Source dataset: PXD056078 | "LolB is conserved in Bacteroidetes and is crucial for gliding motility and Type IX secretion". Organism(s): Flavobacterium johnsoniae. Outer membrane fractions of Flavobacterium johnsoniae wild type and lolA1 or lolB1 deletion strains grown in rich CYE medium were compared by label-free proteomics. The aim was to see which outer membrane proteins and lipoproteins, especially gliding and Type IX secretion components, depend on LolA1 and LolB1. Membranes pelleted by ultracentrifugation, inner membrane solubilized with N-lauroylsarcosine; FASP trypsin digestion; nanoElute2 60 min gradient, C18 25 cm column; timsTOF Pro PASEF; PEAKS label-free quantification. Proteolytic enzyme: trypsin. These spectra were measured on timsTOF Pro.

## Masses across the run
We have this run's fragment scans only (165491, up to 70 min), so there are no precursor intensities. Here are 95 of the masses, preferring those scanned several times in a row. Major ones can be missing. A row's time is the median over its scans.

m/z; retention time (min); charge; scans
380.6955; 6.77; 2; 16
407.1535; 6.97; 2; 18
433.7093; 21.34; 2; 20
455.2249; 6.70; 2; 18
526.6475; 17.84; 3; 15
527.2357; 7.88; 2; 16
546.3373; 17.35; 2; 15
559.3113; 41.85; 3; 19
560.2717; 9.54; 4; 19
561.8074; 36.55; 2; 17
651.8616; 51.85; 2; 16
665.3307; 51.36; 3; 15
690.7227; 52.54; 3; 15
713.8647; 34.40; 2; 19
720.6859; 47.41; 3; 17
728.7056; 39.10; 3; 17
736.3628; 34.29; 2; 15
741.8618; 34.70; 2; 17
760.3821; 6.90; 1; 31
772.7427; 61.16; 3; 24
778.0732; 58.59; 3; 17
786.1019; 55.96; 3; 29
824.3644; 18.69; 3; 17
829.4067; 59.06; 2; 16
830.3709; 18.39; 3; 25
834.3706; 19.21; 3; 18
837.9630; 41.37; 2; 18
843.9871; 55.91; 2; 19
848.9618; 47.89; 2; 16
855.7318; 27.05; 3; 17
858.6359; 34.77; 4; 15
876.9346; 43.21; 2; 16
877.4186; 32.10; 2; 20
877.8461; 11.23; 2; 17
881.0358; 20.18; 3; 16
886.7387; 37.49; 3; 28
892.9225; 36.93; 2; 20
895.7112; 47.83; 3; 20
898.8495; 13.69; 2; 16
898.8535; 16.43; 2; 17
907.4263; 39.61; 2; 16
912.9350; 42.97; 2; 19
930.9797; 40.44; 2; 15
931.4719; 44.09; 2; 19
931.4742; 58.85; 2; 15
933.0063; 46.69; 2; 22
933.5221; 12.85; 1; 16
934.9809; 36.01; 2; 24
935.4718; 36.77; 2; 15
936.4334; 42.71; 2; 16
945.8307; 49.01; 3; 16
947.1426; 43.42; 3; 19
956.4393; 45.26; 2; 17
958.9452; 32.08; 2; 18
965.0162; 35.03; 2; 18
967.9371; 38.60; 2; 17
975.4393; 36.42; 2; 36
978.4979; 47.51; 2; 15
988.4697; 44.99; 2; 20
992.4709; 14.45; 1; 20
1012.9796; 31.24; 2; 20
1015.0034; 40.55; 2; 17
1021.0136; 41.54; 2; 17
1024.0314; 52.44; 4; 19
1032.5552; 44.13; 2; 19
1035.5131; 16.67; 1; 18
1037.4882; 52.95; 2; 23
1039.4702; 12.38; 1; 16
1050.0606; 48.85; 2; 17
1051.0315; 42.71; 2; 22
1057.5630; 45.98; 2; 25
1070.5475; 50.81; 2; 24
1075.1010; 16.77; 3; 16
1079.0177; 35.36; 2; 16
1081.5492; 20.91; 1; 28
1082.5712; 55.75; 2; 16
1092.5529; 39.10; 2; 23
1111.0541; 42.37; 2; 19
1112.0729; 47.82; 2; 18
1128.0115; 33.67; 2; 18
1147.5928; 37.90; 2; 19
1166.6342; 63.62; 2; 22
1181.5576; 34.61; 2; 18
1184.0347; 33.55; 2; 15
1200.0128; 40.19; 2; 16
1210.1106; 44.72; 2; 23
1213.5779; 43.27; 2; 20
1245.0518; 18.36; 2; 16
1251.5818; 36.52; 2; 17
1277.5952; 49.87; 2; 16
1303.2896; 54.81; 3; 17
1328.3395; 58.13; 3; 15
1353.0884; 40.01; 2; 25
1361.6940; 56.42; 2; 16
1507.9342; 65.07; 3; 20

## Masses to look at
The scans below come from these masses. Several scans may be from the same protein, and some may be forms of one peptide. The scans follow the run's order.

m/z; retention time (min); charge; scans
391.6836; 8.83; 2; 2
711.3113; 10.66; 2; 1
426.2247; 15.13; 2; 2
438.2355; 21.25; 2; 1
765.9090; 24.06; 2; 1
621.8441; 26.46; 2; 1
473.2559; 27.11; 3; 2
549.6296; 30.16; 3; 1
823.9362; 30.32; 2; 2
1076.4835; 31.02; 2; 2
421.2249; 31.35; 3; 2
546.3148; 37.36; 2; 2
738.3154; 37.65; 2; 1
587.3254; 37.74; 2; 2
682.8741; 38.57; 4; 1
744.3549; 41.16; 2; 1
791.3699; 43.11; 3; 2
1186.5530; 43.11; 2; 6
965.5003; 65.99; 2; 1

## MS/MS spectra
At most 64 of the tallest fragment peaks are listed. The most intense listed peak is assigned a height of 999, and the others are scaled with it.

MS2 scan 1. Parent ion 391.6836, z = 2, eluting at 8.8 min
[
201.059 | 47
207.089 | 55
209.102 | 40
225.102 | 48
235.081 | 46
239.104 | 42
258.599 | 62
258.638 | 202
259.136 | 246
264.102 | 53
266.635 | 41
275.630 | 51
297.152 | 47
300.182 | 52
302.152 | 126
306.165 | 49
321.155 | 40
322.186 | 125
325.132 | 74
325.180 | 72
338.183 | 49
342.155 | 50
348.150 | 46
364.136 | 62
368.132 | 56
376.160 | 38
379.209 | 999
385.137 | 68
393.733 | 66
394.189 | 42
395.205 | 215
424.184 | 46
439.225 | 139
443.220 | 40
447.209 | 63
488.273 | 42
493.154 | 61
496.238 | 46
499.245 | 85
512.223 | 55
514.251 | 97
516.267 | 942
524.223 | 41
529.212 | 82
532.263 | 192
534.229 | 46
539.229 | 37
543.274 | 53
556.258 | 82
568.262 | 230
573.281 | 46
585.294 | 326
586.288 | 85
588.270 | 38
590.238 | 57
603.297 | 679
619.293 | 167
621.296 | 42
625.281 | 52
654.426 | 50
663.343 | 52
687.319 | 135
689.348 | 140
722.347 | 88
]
Call: none found

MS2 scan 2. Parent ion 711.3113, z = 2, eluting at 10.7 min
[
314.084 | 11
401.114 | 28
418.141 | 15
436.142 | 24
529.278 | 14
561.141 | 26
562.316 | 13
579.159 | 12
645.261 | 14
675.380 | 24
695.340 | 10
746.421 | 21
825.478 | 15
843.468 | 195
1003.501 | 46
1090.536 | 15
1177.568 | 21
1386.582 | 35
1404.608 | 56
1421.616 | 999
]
Call: C[Pyro-carbamidomethyl]TSSC[Carbamidomethyl]PANQTGKK [medium, 75%]; else other [very low, 25%]
Marked peaks: 1421.616 (prec) | 843.468 (y8) | 1003.501 (y9) | 401.114 (b4-H2O) | 561.141 (b5-H2O) | 675.380 (y6) | 1177.568 (y11) | 746.421 (y7) | 1090.536 (y10) | 579.159 (b5) | 314.084 (b3-H2O)

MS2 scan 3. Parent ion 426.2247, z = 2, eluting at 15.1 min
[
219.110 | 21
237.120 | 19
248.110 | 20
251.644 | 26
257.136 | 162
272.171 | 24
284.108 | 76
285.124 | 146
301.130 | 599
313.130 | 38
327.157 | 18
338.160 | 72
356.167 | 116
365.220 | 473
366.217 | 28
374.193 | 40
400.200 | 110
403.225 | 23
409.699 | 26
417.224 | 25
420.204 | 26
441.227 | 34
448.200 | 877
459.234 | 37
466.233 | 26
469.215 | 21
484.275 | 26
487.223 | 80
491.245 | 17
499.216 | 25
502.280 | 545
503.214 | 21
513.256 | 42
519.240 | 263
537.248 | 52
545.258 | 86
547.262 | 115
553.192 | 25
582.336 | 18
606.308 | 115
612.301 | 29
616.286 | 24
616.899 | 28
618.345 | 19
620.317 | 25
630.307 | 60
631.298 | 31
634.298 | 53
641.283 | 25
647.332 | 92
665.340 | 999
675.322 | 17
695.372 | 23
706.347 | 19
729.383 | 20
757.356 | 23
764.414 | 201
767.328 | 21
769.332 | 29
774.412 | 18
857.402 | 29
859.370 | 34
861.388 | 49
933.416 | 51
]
Call: SVYHFAK [high, 99%]
Marked peaks: 665.340 (y5) | 448.200 (internal YHF) | 502.280 (y4) | 365.220 (y3) | 519.240 (internal YHFA) | 764.414 (y6) | 606.308 (a5) | 400.200 (internal VYH) | 634.298 (b5) | 374.193 (y6-NH3^2) | 251.644 (y4^2) | 417.224 (prec-H2O^2) | 616.286 (b5-H2O) | 469.215 (b4-H2O)

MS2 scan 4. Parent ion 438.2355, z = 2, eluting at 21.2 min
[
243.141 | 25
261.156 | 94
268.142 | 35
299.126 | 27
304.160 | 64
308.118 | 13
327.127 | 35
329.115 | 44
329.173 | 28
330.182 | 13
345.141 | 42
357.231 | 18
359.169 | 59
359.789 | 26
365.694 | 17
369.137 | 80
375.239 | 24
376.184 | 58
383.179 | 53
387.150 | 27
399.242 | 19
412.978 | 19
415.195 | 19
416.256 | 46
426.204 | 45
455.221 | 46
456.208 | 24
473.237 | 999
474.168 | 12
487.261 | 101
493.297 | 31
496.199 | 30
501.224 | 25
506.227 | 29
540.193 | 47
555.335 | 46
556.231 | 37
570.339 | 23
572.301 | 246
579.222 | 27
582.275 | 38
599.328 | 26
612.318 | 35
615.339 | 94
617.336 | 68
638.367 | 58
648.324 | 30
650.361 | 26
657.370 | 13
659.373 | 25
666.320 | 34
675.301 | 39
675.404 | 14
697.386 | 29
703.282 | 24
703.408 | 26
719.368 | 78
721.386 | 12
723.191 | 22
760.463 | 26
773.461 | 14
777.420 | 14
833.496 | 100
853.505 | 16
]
Call: GVFVPDNK [high, 99%]
Marked peaks: 473.237 (y4) | 572.301 (y5) | 261.156 (y2) | 719.368 (y6) | 304.160 (b3) | 376.184 (y3) | 455.221 (y4-H2O) | 327.127 (internal PDN) | 456.208 (y4-NH3)

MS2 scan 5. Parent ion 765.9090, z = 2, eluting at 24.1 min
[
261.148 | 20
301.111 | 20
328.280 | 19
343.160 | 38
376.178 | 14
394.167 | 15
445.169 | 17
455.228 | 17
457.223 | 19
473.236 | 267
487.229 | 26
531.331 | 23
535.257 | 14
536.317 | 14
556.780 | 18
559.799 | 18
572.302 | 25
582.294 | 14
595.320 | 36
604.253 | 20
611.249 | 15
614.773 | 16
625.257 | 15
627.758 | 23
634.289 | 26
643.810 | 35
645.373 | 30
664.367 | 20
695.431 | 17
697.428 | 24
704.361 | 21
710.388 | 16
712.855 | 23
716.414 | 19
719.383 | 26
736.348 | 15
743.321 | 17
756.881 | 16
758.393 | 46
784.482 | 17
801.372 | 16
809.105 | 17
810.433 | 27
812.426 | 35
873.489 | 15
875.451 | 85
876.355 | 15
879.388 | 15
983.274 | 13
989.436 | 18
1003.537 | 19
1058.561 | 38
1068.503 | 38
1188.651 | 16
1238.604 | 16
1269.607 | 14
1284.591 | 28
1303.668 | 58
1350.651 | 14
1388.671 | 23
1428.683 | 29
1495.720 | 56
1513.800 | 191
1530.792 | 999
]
Relative to scan 4, the neutral mass is about 655.35 Da heavier. The peaks in common include that scan's y3, y4, y5 and y6.
Call: NIDANKGVFVPDNK [fairly high, 90%]
Marked peaks: 1530.792 (prec) | 473.236 (y4) | 875.451 (y8) | 1303.668 (y12) | 343.160 (b3) | 1058.561 (b10) | 812.426 (b8) | 643.810 (y12-NH3^2) | 719.383 (y6) | 572.302 (y5) | 455.228 (y4-H2O) | 756.881 (prec-H2O^2) | 1188.651 (y11) | 376.178 (y3)

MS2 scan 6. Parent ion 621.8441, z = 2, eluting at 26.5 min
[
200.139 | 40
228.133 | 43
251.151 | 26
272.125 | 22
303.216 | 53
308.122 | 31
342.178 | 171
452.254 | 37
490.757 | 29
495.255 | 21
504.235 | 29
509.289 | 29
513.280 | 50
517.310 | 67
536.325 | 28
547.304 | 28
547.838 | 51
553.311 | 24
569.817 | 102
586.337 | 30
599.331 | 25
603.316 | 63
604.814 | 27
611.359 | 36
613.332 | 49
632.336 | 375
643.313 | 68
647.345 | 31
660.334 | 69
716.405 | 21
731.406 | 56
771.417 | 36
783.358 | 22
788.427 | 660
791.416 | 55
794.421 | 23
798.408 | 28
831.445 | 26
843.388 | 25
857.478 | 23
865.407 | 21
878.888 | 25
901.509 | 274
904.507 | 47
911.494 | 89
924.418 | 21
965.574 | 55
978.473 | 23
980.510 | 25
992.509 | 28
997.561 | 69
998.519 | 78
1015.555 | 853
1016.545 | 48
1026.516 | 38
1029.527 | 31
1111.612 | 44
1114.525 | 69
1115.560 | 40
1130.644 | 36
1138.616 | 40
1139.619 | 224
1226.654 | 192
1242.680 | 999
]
Call: NINLGVDVDRK [high, 99%]
Marked peaks: 1242.680 (prec) | 1015.555 (y9) | 788.427 (y7) | 632.336 (y5) | 901.509 (y8) | 342.178 (b3) | 998.519 (y9-NH3) | 517.310 (y4) | 731.406 (y6) | 303.216 (y2) | 613.332 (prec-NH3^2) | 1111.612 (y10-NH3) | 228.133 (b2) | 200.139 (a2) | 272.125 (internal GVD) | 495.255 (b5-NH3)

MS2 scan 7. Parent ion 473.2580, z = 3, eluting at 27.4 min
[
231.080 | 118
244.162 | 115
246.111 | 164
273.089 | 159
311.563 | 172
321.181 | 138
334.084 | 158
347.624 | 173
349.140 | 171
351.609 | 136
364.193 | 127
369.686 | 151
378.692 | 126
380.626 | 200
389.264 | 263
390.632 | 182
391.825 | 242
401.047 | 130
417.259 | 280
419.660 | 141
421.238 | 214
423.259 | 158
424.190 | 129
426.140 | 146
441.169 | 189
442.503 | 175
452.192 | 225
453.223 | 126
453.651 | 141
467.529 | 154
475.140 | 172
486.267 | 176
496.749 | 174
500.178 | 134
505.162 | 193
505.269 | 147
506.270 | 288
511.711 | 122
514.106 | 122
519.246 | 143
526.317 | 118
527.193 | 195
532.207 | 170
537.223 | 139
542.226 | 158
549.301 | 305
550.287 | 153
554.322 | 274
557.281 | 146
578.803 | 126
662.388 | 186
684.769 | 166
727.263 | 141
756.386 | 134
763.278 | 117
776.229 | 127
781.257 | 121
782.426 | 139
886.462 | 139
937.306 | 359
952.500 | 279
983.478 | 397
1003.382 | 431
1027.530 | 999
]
Call: RFIHSDLTGFPK [high, 99%]
Marked peaks: 1027.530 (b9) | 983.478 (y9-H2O) | 549.301 (y5) | 417.259 (b3) | 952.500 (b8-H2O) | 554.322 (b4) | 389.264 (a3) | 662.388 (y6) | 369.686 (b6-H2O^2) | 505.269 (b9-H2O^2) | 321.181 (b5^2) | 756.386 (b6) | 578.803 (b10-H2O^2) | 378.692 (b6^2) | 244.162 (y2)

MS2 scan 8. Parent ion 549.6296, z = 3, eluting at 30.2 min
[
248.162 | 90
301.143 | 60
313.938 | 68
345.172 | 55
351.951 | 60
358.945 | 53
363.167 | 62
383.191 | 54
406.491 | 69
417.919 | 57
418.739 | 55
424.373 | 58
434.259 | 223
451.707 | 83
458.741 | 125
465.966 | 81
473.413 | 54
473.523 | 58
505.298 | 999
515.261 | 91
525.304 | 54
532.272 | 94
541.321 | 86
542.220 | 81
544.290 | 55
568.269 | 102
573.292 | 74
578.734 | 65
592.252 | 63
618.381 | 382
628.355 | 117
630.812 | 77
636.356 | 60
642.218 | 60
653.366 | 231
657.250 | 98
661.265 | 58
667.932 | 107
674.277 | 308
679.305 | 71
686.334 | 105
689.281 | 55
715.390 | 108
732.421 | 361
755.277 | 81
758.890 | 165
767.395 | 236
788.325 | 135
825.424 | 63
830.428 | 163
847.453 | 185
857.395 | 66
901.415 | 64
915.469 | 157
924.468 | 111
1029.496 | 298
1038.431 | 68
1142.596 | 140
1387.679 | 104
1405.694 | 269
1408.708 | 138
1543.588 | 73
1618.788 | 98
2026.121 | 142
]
Call: LKPEGQFDNLASVTK [high, 99%]
Marked peaks: 505.298 (y5) | 618.381 (y6) | 732.421 (y7) | 674.277 (internal PEGQFD) | 1029.496 (b9) | 1405.694 (y13) | 767.395 (y14^2) | 653.366 (b6) | 434.259 (y4) | 847.453 (y8) | 758.890 (y14-NH3^2) | 830.428 (y8-NH3) | 915.469 (b8) | 1142.596 (b10) | 715.390 (y7-NH3) | 1387.679 (y13-H2O) | 515.261 (b9^2) | 248.162 (y2) | 525.304 (b5)

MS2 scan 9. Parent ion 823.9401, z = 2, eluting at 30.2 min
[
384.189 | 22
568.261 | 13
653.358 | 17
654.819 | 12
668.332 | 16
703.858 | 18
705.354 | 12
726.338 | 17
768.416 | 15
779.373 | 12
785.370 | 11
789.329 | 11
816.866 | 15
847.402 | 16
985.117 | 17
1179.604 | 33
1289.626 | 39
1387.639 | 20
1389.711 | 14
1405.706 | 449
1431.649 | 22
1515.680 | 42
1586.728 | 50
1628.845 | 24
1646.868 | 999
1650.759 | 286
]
Call: LKPEGQFDNLASVTK [medium, 75%]; else other [very low, 25%]
Marked peaks: 1646.868 (prec) | 1405.706 (y13) | 1179.604 (y11) | 653.358 (b6) | 654.819 (y12^2)

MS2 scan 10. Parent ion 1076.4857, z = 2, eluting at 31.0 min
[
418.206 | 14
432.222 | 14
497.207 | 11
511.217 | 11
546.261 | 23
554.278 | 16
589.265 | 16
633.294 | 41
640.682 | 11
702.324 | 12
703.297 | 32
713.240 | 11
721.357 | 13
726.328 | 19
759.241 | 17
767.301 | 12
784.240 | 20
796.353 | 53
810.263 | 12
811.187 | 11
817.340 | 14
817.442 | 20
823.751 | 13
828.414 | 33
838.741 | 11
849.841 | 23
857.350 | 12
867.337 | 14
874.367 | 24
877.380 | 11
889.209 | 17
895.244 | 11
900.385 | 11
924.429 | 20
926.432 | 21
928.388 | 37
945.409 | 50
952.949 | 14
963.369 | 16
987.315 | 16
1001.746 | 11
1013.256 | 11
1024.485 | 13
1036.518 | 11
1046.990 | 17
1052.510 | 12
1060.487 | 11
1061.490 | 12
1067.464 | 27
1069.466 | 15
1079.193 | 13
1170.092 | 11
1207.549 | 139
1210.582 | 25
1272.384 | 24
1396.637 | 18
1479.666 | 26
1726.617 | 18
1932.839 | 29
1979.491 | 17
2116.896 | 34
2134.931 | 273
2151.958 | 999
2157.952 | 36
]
Call: MTNIENNGAPWQYSQQDR [high, 99%]
Marked peaks: 2151.958 (prec) | 1207.549 (y9) | 796.353 (y6) | 945.409 (b9) | 633.294 (y5) | 928.388 (b9-NH3) | 703.297 (b6) | 1067.464 (prec-H2O^2) | 874.367 (b8) | 546.261 (y4) | 924.429 (y7) | 589.265 (b5) | 817.340 (b7) | 418.206 (y3) | 857.350 (b8-NH3)

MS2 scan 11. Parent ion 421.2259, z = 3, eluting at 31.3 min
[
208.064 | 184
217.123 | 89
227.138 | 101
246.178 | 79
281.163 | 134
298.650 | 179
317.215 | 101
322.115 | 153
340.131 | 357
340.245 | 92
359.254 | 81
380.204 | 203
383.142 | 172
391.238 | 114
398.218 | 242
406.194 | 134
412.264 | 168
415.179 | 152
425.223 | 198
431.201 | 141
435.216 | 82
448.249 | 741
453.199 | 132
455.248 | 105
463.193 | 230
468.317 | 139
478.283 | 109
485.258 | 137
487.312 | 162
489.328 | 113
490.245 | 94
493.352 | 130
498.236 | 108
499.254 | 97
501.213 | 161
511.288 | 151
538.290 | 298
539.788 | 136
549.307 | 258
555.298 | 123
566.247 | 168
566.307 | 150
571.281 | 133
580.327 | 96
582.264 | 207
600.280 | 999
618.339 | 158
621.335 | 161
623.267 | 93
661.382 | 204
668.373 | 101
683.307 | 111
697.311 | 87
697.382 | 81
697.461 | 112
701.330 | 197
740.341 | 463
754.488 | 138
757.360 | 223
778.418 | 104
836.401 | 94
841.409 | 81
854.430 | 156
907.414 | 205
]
Compared with scan 7, the neutral mass is about 156.10 Da lighter. Shared peaks include that scan's y5. Shifted by that mass: scan 7's b4 to 398.218 (b3 here), b6 to 600.280 (b5 here).
Call: FIHSDLTGFPK [high, 99%]
Marked peaks: 600.280 (b5) | 448.249 (y4) | 549.307 (y5) | 398.218 (b3) | 582.264 (b5-H2O) | 380.204 (b3-H2O) | 485.258 (b4) | 391.238 (y3) | 227.138 (y2-NH3)

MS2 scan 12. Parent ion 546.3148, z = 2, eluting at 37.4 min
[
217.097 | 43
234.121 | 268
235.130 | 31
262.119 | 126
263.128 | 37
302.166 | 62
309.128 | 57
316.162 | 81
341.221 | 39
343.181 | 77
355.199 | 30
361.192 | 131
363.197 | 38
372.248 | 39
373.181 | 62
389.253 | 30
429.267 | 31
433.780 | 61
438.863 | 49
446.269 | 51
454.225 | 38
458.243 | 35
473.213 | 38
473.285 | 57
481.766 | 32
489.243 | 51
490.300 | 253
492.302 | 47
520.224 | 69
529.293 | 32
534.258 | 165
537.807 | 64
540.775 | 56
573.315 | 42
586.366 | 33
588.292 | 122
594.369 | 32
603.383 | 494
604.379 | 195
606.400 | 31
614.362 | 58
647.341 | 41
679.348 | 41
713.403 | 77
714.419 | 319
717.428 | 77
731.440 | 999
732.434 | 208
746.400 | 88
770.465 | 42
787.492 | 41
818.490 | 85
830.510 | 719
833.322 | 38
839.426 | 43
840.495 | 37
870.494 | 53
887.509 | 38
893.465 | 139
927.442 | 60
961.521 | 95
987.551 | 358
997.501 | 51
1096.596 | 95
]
Call: NFVQLTTLR [high, 99%]
Marked peaks: 731.440 (y6) | 830.510 (y7) | 603.383 (y5) | 714.419 (y6-NH3) | 234.121 (a2) | 490.300 (y4) | 361.192 (b3) | 262.119 (b2) | 343.181 (b3-H2O) | 537.807 (prec-NH3^2) | 489.243 (b4) | 341.221 (internal VQL) | 586.366 (y5-NH3) | 389.253 (y3)

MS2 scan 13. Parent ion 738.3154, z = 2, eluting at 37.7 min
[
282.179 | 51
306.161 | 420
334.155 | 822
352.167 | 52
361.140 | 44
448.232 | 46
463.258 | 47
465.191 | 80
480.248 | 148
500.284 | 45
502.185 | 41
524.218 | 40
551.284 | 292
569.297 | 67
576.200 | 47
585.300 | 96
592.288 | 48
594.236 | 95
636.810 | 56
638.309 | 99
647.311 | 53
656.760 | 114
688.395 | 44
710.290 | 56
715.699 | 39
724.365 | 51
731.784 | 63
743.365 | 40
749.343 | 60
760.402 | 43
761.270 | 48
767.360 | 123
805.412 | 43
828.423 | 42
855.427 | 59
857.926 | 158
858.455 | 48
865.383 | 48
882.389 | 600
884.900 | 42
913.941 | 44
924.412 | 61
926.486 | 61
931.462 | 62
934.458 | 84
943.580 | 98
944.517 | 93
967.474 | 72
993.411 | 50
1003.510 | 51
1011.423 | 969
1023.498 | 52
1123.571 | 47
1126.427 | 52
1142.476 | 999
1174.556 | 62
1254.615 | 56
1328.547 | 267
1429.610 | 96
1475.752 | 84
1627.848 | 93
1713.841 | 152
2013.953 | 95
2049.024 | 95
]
Call: FWMEDESAGFEK [high, 99%]
Marked peaks: 1142.476 (y10) | 1011.423 (y9) | 334.155 (b2) | 882.389 (y8) | 306.161 (a2) | 551.284 (y5) | 1328.547 (y11) | 480.248 (y4) | 767.360 (y7) | 638.309 (y6) | 594.236 (b4) | 465.191 (b3) | 749.343 (y7-H2O) | 993.411 (y9-H2O)

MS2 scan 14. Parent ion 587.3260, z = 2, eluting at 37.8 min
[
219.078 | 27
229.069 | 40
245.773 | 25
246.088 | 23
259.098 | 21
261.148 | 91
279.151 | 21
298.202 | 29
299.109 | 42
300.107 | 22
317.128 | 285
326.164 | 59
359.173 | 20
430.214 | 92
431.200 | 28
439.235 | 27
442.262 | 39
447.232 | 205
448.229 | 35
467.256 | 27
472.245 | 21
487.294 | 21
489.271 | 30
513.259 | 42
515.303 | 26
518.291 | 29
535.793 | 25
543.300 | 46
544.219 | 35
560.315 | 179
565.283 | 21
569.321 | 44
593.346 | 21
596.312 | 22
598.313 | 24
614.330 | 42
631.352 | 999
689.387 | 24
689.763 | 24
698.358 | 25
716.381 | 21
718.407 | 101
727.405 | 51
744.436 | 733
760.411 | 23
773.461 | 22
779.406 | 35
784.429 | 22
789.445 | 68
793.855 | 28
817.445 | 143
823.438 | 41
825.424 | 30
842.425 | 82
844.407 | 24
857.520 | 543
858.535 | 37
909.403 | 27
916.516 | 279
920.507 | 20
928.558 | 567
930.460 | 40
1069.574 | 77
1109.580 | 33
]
Call: NMALIALGQSR [high, 99%]
Marked peaks: 631.352 (y6) | 744.436 (y7) | 928.558 (y9) | 857.520 (y8) | 317.128 (b3) | 447.232 (y4) | 560.315 (y5) | 430.214 (b4) | 727.405 (b7) | 543.300 (b5) | 614.330 (b6) | 515.303 (a5) | 246.088 (b2) | 596.312 (b6-H2O) | 300.107 (b3-NH3) | 784.429 (b8)
Likely interfering peptide: EAKVDGELMASLGNSIK, charge 3, m/z 587.97; its peaks: 518.291 (y5) | 718.407 (y7) | 789.445 (y8) | 842.425 (b8)

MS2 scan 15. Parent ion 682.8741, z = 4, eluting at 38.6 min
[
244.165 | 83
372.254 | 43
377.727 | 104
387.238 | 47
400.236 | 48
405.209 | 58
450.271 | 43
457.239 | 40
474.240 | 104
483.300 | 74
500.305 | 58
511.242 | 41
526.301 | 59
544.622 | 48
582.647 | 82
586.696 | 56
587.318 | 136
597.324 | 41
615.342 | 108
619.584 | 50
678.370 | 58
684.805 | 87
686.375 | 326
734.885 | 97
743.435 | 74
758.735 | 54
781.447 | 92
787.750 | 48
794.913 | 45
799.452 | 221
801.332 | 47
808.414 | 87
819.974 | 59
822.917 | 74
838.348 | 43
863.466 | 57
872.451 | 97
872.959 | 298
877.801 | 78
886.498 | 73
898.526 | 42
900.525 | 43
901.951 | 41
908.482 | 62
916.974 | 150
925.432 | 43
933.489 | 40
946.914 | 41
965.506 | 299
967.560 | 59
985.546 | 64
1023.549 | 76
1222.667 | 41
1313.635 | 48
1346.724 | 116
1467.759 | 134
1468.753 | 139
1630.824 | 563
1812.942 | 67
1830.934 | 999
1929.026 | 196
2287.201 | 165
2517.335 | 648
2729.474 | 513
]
Call: VITKDEIVSLYMDHVLEKDQKPK [high, 99%]
Marked peaks: 1830.934 (y15) | 1630.824 (y13) | 686.375 (b6) | 965.506 (y16^2) | 799.452 (b7) | 2287.201 (y19) | 1468.753 (y12 13C) | 1467.759 (y12) | 615.342 (y5) | 872.451 (b15^2) | 781.447 (b7-H2O) | 244.165 (y2) | 743.435 (y6) | 483.300 (y4-NH3) | 822.917 (b14^2) | 1812.942 (y15-H2O) | 985.546 (b9) | 967.560 (b9-H2O) | 678.370 (prec-H2O^4) | 863.466 (y14-H2O^2) | 400.236 (b7^2) | 372.254 (y3) | 898.526 (b8) | 597.324 (y5-H2O)

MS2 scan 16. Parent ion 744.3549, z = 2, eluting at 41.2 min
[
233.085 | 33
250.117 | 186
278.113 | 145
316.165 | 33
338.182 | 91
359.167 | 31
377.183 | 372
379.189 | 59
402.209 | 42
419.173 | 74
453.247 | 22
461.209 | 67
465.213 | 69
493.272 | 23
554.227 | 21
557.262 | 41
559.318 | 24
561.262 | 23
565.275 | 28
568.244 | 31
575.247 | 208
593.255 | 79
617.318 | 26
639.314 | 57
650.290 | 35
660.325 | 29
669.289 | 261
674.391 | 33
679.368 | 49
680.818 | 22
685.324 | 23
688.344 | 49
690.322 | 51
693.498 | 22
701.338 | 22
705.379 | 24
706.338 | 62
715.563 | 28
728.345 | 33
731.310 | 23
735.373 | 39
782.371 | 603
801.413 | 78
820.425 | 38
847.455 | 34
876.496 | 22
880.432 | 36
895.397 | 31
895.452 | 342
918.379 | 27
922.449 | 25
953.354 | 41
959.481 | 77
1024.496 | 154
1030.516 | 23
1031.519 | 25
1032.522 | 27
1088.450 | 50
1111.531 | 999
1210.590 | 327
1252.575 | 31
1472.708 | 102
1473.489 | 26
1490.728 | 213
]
Call: NYVSEILTDDYR [high, 99%]
Marked peaks: 1111.531 (y9) | 782.371 (y6) | 377.183 (b3) | 895.452 (y7) | 1210.590 (y10) | 669.289 (y5) | 575.247 (b5-H2O) | 250.117 (a2) | 1024.496 (y8) | 278.113 (b2) | 338.182 (y2) | 593.255 (b5) | 801.413 (b7-H2O) | 706.338 (b6) | 568.244 (y4) | 359.167 (b3-H2O)

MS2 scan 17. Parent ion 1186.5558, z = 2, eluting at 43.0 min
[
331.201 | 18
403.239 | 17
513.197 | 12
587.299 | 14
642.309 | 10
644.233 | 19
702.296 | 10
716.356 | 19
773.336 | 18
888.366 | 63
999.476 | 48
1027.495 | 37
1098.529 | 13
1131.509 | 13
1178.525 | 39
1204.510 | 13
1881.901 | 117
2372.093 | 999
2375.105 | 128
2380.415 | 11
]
Call: LMMDPNADPFAAAPVDENAAPSK [fairly high, 90%]
Marked peaks: 2372.093 (prec) | 1881.901 (y19) | 888.366 (b8) | 1027.495 (y10) | 716.356 (y7) | 773.336 (b7) | 331.201 (y3) | 1098.529 (y11) | 702.296 (b6)

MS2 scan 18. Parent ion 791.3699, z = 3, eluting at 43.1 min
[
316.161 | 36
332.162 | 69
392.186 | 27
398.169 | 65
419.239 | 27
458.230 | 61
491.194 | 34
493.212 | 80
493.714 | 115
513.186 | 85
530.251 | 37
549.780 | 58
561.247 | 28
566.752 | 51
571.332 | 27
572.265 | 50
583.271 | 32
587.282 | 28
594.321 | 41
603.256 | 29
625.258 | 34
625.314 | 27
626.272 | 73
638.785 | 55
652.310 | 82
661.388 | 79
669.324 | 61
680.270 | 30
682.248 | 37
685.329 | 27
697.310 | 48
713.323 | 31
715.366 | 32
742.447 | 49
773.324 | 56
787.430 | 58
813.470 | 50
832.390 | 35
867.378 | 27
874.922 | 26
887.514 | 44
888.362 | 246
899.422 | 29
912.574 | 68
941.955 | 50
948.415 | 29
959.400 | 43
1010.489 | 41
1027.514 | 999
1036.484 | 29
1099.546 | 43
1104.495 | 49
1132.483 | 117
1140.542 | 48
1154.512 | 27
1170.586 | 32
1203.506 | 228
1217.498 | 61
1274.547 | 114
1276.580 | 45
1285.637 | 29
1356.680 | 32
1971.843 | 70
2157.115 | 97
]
The same neutral mass as scan 17, in a different charge state and at about the same time. Recurring here: that scan's b7, b8 and y10.
Call: LMMDPNADPFAAAPVDENAAPSK [fairly high, 90%]
Marked peaks: 1027.514 (y10) | 888.362 (b8) | 1203.506 (b11) | 1132.483 (b10) | 1274.547 (b12) | 398.169 (internal DPNA) | 549.780 (y11^2) | 773.324 (b7) | 1010.489 (y10-NH3) | 491.194 (b4) | 685.329 (y14-H2O^2)

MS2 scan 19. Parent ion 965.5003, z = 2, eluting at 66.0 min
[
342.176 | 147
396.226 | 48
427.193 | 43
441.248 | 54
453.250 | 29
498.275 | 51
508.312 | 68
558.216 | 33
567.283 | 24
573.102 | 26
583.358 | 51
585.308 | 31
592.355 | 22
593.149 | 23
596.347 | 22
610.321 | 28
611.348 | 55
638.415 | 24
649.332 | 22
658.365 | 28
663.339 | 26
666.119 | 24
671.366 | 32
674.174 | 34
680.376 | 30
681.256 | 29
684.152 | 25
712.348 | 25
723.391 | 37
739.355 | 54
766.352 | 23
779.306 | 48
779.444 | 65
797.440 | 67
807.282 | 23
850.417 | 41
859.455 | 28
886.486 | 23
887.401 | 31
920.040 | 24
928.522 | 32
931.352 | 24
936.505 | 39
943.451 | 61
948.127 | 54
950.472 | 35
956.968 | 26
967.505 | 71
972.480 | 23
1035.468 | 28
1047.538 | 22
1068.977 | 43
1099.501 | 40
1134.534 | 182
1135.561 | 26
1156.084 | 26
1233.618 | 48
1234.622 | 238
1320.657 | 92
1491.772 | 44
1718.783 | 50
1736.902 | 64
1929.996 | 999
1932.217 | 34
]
Call: unidentified
A peptide near this m/z would explain some peaks: VNQVGLSVSGGFDYFITK, charge 2, m/z 965.99; its peaks: 342.176 (b3) | 441.248 (b4) | 508.312 (y4) | 611.348 (b6) | 1233.618 (y11)

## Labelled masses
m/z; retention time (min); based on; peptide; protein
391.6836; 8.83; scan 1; unassigned; -
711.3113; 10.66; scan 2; C[Pyro-carbamidomethyl]TSSC[Carbamidomethyl]PANQTGKK (uncertain); Fe-S oxidoreductase-like protein (A5FB45), if the peptide is right
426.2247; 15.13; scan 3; SVYHFAK; DNA-binding transcriptional regulator, AcrR family (A0A1M5KEN5)
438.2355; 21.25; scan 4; GVFVPDNK; Fe-S oxidoreductase-like protein (A5FB45)
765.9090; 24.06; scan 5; NIDANKGVFVPDNK; Fe-S oxidoreductase-like protein (A5FB45)
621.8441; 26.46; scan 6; NINLGVDVDRK; Fe-S oxidoreductase-like protein (A5FB45)
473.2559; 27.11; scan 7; RFIHSDLTGFPK; Fe-S oxidoreductase-like protein (A5FB45)
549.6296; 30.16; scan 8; LKPEGQFDNLASVTK; Fe-S oxidoreductase-like protein (A5FB45)
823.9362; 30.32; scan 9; LKPEGQFDNLASVTK (uncertain); Fe-S oxidoreductase-like protein (A5FB45), if the peptide is right
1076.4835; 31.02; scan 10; MTNIENNGAPWQYSQQDR; Fe-S oxidoreductase-like protein (A5FB45)
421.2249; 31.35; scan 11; FIHSDLTGFPK; Fe-S oxidoreductase-like protein (A5FB45)
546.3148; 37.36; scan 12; NFVQLTTLR; DNA-binding transcriptional regulator, AcrR family (A0A1M5KEN5)
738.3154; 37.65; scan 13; FWMEDESAGFEK; DNA-binding transcriptional regulator, AcrR family (A0A1M5KEN5)
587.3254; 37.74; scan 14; NMALIALGQSR; Fe-S oxidoreductase-like protein (A5FB45)
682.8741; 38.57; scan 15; VITKDEIVSLYMDHVLEKDQKPK; DNA-binding transcriptional regulator, AcrR family (A0A1M5KEN5)
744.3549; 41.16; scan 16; NYVSEILTDDYR; DNA-binding transcriptional regulator, AcrR family (A0A1M5KEN5)
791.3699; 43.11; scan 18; LMMDPNADPFAAAPVDENAAPSK; Fe-S oxidoreductase-like protein (A5FB45)
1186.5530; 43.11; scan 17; LMMDPNADPFAAAPVDENAAPSK; Fe-S oxidoreductase-like protein (A5FB45)
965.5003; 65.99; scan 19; unassigned; -

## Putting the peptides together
- Scans 3, 12, 13, 15 and 16: 5 peptides of DNA-binding transcriptional regulator, AcrR family (SAMN05444388_10345, A0A1M5KEN5). These scans cover residues 7-36, 117-125, 130-141 and 169-180 of its 220 residues.
- Scans 4, 5, 6, 7, 8, 10, 11, 14, 17 and 18: 9 peptides of Fe-S oxidoreductase-like protein (Fjoh_4583, A5FB45). These scans cover residues 30-40, 49-59, 139-150, 251-265, 269-291, 349-362 and 419-436 of its 443 residues. Scans 2 and 9 may belong here too.